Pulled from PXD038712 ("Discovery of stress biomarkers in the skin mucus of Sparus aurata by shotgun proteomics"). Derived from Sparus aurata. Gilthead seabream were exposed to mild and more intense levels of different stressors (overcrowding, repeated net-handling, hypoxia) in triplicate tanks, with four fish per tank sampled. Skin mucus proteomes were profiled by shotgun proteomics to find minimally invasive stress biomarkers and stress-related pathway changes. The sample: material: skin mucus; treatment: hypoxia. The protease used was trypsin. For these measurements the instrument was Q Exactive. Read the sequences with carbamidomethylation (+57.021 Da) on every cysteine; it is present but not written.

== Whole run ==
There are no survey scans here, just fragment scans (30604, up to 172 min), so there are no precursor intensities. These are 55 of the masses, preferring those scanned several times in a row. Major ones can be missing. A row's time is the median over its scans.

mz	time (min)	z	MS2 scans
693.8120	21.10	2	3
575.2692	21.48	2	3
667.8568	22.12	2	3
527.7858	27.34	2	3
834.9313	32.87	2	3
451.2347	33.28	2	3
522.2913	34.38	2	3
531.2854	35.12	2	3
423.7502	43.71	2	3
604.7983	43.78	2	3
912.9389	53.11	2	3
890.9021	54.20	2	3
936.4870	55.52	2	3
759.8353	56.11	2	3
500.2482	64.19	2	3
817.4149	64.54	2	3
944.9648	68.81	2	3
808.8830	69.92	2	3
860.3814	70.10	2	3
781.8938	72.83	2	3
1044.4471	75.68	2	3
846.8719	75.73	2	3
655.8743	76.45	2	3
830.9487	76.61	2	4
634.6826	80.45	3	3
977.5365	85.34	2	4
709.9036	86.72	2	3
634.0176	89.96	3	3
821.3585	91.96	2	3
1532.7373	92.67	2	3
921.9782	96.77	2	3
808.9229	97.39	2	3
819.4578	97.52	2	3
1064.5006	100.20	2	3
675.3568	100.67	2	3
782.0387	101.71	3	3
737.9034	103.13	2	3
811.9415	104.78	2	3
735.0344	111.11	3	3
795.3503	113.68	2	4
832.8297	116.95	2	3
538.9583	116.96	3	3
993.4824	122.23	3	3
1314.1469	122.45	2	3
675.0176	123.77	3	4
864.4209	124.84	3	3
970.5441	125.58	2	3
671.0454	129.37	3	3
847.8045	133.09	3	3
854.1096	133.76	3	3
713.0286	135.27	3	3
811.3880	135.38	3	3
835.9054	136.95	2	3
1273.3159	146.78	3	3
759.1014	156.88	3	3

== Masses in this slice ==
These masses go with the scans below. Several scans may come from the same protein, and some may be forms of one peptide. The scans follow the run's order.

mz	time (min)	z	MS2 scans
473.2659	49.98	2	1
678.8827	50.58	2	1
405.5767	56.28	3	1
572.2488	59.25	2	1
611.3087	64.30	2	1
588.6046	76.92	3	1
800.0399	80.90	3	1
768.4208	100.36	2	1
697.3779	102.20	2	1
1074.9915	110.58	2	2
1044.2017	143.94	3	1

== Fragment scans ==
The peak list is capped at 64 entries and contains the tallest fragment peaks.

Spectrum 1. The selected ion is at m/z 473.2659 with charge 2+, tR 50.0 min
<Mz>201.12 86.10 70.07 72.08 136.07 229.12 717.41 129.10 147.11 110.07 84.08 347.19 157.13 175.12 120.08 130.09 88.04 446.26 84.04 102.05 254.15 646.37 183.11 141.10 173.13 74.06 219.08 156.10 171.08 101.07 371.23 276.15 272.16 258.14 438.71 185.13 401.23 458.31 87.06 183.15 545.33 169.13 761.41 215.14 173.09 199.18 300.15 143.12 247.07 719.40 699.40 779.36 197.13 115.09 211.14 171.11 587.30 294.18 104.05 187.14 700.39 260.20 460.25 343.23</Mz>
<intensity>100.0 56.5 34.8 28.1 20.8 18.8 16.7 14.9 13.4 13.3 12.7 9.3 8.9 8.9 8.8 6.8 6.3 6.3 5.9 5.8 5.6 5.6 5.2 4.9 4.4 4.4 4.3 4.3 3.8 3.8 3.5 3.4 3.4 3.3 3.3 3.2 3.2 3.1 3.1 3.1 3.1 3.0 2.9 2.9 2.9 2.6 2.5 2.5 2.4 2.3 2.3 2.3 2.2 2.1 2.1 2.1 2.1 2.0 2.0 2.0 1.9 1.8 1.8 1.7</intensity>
Marked peaks: y1 (147.11), y2 (276.15), y3 (347.19), y4 (446.26), y5 (545.33), y6 (646.37), y7 (717.41), b2 (229.12), b3 (300.15), y1-H2O (129.10), y1-NH3 (130.09), y2-H2O (258.14), y7-H2O (699.40), y7-NH3 (700.39), a1 (88.04), a2 (201.12), a3 (272.16), VA-CO internal (143.12), IA-CO internal (157.13), VA internal (171.11), AT internal (173.09), IA internal (185.13), ATVV internal (371.23), immonium V (72.08), immonium T (74.06), immonium E-H2O (84.04), immonium K-NH3 (84.08), immonium L/I (86.10), immonium E (102.05)
ID: DIATVVAEK
Est. probability: 0.99

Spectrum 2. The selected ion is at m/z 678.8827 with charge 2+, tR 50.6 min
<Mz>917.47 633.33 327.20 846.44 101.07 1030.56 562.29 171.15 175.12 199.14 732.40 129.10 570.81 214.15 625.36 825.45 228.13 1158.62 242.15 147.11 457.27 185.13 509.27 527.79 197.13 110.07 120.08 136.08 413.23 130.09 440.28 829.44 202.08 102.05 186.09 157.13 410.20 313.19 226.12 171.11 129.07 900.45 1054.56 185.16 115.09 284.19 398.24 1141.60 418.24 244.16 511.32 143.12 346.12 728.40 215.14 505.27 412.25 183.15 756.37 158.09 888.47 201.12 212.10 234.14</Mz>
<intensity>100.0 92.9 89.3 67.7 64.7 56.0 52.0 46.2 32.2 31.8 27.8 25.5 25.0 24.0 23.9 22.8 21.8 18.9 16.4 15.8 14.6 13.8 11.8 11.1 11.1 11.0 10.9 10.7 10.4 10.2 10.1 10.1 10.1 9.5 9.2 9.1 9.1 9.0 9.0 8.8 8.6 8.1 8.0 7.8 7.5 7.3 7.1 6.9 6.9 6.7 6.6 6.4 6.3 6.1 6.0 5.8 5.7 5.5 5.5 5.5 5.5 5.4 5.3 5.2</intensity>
Marked peaks: y1 (175.12), y4 (418.24), y5 (505.27), y6 (562.29), y7 (633.33), y8 (732.40), y9 (846.44), y10 (917.47), y11 (1030.56), y12 (1158.62), b2 (199.14), b3 (327.20), b4 (440.28), b5 (511.32), b6 (625.36), y1-NH3 (158.09), y10-NH3 (900.45), y12-NH3 (1141.60), y12-H2O++ (570.81), a2 (171.15), AG internal (129.07), VA-CO internal (143.12), IA-CO internal (157.13), VA internal (171.11), IA internal (185.13), AN internal (186.09), QI-CO internal (214.15), VQ internal (228.13), QI internal (242.15), QIA internal (313.19), IANV internal (398.24), VQIA internal (412.25), immonium Q (101.07)
ID: VVQIANVAGSTAAR
Est. probability: 0.99

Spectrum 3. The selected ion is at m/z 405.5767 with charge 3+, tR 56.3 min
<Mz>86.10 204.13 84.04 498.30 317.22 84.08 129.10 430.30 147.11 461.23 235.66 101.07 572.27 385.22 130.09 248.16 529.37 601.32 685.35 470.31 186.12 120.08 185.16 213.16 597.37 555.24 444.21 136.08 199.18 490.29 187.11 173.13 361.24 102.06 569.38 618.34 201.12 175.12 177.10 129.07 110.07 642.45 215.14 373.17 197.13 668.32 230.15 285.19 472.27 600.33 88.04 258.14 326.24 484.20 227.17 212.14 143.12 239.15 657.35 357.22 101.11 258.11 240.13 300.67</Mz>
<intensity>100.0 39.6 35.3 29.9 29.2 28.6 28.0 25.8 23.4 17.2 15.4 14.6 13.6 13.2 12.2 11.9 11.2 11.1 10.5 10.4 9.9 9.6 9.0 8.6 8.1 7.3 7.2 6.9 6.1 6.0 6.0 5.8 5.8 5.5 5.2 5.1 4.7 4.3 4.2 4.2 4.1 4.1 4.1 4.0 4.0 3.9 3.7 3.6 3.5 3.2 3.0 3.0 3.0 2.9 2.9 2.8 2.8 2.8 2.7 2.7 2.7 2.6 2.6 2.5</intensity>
Marked peaks: y1 (147.11), y2 (248.16), y3 (361.24), y4 (490.29), y5 (618.34), b3 (385.22), b4 (498.30), b5 (597.37), y1-H2O (129.10), y1-NH3 (130.09), y2-H2O (230.15), y4-H2O (472.27), y5-H2O (600.33), y5-NH3 (601.32), y5-H2O++ (300.67), b2-NH3 (239.15), b2-NH3++ (120.08), a3 (357.22), a4 (470.31), a5 (569.38), immonium E-H2O (84.04), immonium K-NH3 (84.08), immonium L/I (86.10), immonium Q (101.07), immonium K (101.11), immonium E (102.06)
ID: VREIVQELTK
Est. probability: 0.99
Apparently also in the isolation window: KEDAQLVILGK, 3+, precursor 405.24. Ions: y2 (204.13), b2 (258.14), y3 (317.22), b3 (373.17), y4 (430.30), b4 (444.21), y5 (529.37), b5 (572.27), y6 (642.45), b6 (685.35)

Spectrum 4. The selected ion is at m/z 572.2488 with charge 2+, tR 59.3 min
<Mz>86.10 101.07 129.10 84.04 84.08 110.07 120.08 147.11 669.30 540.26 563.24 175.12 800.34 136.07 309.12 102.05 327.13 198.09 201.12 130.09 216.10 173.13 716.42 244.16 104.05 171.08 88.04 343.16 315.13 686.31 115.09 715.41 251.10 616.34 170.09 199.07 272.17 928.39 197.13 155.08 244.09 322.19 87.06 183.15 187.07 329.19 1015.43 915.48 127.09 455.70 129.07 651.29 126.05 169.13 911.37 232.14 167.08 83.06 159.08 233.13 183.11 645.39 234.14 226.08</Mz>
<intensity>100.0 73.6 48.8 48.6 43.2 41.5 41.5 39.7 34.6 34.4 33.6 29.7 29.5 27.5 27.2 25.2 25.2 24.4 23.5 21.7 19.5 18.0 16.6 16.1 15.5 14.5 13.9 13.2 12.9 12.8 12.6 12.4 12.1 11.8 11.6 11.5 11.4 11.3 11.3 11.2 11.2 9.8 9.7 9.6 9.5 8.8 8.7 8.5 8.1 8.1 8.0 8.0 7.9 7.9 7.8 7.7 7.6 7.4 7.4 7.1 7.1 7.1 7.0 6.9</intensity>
Marked peaks: y1 (175.12), y2 (322.19), y4 (540.26), y5 (669.30), y6 (800.34), y7 (928.39), y8 (1015.43), b2 (216.10), y5-H2O (651.29), y7-NH3 (911.37), y7-H2O++ (455.70), b2-H2O (198.09), b2-NH3 (199.07), b3-NH3 (327.13), a1 (101.07), parent-H2O++ (563.24), immonium E-H2O (84.04), immonium E (102.05), immonium M (104.05), immonium F (120.08)
ID: QSQMESMFR
Est. probability: 0.99

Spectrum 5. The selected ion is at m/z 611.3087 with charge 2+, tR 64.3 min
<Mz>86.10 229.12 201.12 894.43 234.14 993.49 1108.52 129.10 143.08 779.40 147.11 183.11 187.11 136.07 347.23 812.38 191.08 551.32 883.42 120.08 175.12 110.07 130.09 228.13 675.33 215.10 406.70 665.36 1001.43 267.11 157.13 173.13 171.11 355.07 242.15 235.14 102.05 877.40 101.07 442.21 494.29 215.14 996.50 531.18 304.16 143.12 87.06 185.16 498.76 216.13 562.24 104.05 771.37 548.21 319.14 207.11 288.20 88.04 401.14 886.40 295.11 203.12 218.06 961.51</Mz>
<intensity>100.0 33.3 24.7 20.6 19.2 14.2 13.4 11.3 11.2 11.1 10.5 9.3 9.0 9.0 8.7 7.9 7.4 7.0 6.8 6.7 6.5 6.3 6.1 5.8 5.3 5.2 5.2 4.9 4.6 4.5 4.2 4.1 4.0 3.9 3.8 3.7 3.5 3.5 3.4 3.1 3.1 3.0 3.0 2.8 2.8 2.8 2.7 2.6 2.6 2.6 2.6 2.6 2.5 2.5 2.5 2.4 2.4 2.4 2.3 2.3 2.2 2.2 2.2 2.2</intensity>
Marked peaks: y1 (147.11), y2 (234.14), y3 (347.23), y4 (494.29), y5 (551.32), y6 (665.36), y7 (779.40), y8 (894.43), y9 (993.49), y10 (1108.52), b2 (229.12), y1-H2O (129.10), y1-NH3 (130.09), y2-H2O (216.13), y8-NH3 (877.40), a2 (201.12), DV-CO internal (187.11), DV internal (215.10), NGF internal (319.14), DNNG internal (401.14), immonium L/I (86.10), immonium N (87.06), immonium D (88.04), immonium F (120.08)
ID: IDVDNNGFISK
Est. probability: 0.99

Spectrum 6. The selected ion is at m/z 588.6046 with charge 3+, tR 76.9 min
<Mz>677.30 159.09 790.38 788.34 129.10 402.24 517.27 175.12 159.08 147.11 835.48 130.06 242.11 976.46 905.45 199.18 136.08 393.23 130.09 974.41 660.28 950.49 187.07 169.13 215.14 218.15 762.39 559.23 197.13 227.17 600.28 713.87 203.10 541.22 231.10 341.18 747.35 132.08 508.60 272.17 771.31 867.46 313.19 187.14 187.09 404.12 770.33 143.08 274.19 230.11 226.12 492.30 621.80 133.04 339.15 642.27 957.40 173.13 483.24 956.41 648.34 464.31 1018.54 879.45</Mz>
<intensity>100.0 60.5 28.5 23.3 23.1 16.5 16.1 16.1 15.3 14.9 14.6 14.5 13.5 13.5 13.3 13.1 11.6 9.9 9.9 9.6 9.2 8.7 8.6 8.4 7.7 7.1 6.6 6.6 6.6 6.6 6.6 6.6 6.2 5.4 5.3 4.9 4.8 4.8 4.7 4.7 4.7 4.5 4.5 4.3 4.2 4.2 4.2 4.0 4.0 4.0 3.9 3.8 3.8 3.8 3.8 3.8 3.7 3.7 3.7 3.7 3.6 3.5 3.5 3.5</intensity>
Marked peaks: y1 (175.12), y2 (274.19), y3 (402.24), y4 (517.27), y5 (677.30), y5++ (339.15), y6 (790.38), y7 (976.46), b2 (187.07), b5 (559.23), b6 (660.28), b7 (788.34), b8 (974.41), b5-H2O (541.22), b6-H2O (642.27), b7-H2O (770.33), b7-NH3 (771.31), b8-H2O (956.41), a2 (159.08), ET-CO internal (203.10), TQ internal (230.11), ET internal (231.10), CDQ internal (404.12), immonium C(cam) (133.04), immonium W (159.09)
ID: DADKETQWICDQVR
Est. probability: 0.99

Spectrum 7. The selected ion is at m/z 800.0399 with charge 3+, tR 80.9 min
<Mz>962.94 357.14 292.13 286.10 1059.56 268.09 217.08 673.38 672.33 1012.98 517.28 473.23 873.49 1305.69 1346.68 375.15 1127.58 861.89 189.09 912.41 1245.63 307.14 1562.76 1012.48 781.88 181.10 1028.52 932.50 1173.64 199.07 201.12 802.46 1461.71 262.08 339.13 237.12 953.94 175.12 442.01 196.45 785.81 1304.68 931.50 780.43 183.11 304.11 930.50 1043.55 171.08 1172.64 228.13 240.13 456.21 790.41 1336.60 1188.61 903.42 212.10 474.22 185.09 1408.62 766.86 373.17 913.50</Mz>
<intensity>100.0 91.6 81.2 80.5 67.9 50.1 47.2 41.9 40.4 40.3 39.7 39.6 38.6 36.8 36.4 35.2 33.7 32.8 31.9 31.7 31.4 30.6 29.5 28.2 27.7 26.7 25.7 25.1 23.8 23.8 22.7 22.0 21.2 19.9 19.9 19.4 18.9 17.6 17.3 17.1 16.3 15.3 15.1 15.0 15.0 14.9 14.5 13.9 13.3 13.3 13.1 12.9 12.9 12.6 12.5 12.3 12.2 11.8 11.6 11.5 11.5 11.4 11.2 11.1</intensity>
Marked peaks: y2 (307.14), y4 (517.28), y5 (673.38), y7 (873.49), y8 (1059.56), y9 (1188.61), y10 (1245.63), y11 (1346.68), y12 (1461.71), y13 (1562.76), y13++ (781.88), y14++ (861.89), y15++ (912.41), y16++ (962.94), y17++ (1012.48), b2 (217.08), b3 (304.11), b4 (375.15), b5 (474.22), y15-H2O++ (903.42), y16-H2O++ (953.94), b2-H2O (199.07), b3-H2O (286.10), b4-H2O (357.14), b5-H2O (456.21), a2 (189.09), VT-H2O internal (183.11), VT internal (201.12), TC internal (262.08), y17++ isotope (1012.98)
ID: DTSAVTTCTDTGEWTVRPICK
Est. probability: 0.99

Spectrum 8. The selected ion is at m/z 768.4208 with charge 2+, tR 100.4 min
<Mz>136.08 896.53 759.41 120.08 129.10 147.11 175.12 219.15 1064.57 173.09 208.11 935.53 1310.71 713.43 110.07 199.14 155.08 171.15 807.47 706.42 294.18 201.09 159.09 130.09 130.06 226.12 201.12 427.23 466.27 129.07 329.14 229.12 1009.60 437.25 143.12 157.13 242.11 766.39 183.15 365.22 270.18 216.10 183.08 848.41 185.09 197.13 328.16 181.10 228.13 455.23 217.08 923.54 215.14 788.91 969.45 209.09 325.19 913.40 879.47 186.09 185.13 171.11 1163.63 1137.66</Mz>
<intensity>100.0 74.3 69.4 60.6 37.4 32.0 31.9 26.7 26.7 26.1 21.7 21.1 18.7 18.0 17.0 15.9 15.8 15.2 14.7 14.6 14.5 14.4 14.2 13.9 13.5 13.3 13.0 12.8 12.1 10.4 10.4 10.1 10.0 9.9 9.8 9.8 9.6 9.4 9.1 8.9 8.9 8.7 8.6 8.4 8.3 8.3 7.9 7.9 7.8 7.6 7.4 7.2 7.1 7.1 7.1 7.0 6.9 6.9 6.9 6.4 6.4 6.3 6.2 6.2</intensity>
Marked peaks: y1 (175.12), y3 (437.25), y6 (706.42), y7 (807.47), y8 (935.53), y9 (1064.57), y10 (1163.63), y11 (1310.71), b2 (226.12), b2-H2O (208.11), b2-NH3 (209.09), b4-NH3 (455.23), parent-H2O++ (759.41), GLV internal (270.18), immonium F (120.08), immonium Y (136.08)
ID: QPFVEQTGLVYVR
Est. probability: 0.90

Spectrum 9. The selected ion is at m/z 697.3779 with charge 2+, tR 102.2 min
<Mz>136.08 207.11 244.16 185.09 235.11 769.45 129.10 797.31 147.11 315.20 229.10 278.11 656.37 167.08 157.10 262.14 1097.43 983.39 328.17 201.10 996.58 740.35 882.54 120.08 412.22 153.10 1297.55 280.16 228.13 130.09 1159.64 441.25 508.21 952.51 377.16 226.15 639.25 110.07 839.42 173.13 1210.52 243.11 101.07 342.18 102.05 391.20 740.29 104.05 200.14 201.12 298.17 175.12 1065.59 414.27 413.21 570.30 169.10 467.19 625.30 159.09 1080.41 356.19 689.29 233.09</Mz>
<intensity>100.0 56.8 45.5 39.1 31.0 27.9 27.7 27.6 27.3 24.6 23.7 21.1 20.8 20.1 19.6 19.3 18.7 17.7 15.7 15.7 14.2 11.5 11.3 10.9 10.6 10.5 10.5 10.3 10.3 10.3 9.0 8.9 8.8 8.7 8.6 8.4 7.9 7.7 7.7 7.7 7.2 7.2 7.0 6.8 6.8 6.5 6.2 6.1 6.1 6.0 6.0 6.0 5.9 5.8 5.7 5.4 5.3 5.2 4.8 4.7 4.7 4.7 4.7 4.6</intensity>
Marked peaks: y1 (147.11), y2 (244.16), y3 (315.20), y4 (414.27), y6 (656.37), y7 (769.45), y8 (882.54), y9 (996.58), y10 (1159.64), b2 (235.11), b5 (625.30), y1-H2O (129.10), y1-NH3 (130.09), y2-H2O (226.15), y3-NH3 (298.17), a2 (207.11), AP internal (169.10), NL-CO internal (200.14), NL internal (228.13), NQ internal (243.11), YN internal (278.11), NQV internal (342.18), LNQ internal (356.19), YNL internal (391.20), NQVA internal (413.21), immonium Q (101.07), immonium Y (136.08)
ID: AYYNLLNQVAPK
Est. probability: 0.99

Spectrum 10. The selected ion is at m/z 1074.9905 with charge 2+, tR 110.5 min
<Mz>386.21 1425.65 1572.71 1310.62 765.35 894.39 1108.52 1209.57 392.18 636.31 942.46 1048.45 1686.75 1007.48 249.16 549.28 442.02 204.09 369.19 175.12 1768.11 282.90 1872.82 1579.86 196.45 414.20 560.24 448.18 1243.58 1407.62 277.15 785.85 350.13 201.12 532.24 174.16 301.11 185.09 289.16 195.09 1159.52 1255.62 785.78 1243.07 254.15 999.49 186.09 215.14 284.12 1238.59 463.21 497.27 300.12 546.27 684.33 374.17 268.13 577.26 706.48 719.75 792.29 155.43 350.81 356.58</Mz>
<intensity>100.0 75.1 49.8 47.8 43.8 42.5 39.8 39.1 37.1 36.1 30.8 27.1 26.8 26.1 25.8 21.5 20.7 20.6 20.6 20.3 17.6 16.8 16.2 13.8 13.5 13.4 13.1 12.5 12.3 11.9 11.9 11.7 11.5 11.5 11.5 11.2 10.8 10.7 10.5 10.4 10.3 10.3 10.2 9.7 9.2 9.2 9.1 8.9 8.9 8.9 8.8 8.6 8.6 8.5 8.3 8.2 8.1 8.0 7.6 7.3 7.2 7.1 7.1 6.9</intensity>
Marked peaks: y1 (175.12), y3 (289.16), y4 (386.21), y5 (549.28), y6 (636.31), y7 (765.35), y8 (894.39), y9 (1007.48), y10 (1108.52), y11 (1209.57), y12 (1310.62), y13 (1425.65), y14 (1572.71), y15 (1686.75), y17 (1872.82), b2 (277.15), b3 (392.18), b4 (463.21), b5 (577.26), y4-NH3 (369.19), b3-H2O (374.17), b5-NH3 (560.24), a2 (249.16), AN internal (186.09), TL internal (215.14), DAN internal (301.11), YDA internal (350.13), DANF internal (448.18)
ID: LYDANFDTTTLEESYPGGR
Est. probability: 0.99

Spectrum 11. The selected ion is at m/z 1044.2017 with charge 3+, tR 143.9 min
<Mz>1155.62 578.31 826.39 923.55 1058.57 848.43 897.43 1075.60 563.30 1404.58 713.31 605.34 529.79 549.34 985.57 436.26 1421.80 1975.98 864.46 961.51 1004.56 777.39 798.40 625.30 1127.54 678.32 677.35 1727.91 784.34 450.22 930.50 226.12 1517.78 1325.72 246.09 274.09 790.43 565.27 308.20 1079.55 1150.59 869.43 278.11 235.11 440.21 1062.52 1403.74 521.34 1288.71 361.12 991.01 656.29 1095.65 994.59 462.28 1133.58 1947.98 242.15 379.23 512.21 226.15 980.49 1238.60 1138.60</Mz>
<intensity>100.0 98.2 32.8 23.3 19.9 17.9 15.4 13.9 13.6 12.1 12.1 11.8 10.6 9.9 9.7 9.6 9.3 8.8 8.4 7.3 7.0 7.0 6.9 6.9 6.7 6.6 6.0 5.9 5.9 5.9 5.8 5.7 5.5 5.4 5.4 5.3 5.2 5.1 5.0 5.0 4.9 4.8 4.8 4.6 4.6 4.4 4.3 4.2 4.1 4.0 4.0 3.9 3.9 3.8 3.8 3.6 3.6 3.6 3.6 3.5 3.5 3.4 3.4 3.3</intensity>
Marked peaks: y5 (563.30), y6 (678.32), y7 (777.39), y8 (848.43), y9 (961.51), y10 (1058.57), y10++ (529.79), y11 (1155.62), y11++ (578.31), y13 (1325.72), y19++ (991.01), b2 (235.11), b4 (512.21), b5 (625.30), b8 (980.49), b9 (1079.55), b10 (1150.59), b18 (1975.98), y17-H2O++ (869.43), b9-NH3 (1062.52), a18 (1947.98), PK internal (226.15), YN internal (278.11), IPP internal (308.20), PPIA internal (379.23), PKGDEE internal (656.29)
ID: AYYNLLNQVAPKGDEEGIPPIAVDMSGLR
Est. probability: 0.99
Apparently also in the isolation window: NMDPLNDNVATLLNLSTDK, 2+, precursor 1044.52. Ions: b2 (246.09), b3 (361.12), y4 (450.22), y6 (677.35), y7 (790.43), y9 (1004.56), y10 (1075.60), y12 (1288.71), y13 (1403.74), y14 (1517.78), y16 (1727.91)

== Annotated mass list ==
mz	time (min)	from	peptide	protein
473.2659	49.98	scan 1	DIATVVAEK	SBDS
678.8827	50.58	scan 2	VVQIANVAGSTAAR	apol1
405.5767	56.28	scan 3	VREIVQELTK	LCP1
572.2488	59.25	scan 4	QSQMESMFR	SBDS
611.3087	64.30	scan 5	IDVDNNGFISK	LCP1
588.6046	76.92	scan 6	DADKETQWICDQVR	Cystatin-B (A0A671W695)
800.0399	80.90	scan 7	DTSAVTTCTDTGEWTVRPICK	Sushi domain-containing protein (A0A671VW49)
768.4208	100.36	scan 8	QPFVEQTGLVYVR	AQR
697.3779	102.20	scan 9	AYYNLLNQVAPK	LCP1
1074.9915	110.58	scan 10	LYDANFDTTTLEESYPGGR	Sushi domain-containing protein (A0A671VW49)
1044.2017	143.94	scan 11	AYYNLLNQVAPKGDEEGIPPIAVDMSGLR	LCP1

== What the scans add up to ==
- Scans 1 and 4: 2 peptides of Ribosome maturation protein SBDS (SBDS, A0A671WH79). These scans cover residues 101-118 of its 249 residues.
- Scans 3, 5, 9 and 11: 4 peptides of Lymphocyte cytosolic protein 1 (L-plastin) (LCP1, A0A671TQQ4). These scans cover residues 22-32, 51-60 and 292-320 of its 508 residues.
- Scans 7 and 10: 2 peptides of Sushi domain-containing protein (A0A671VW49). These scans cover residues 35-53 and 312-332 of its 1028 residues.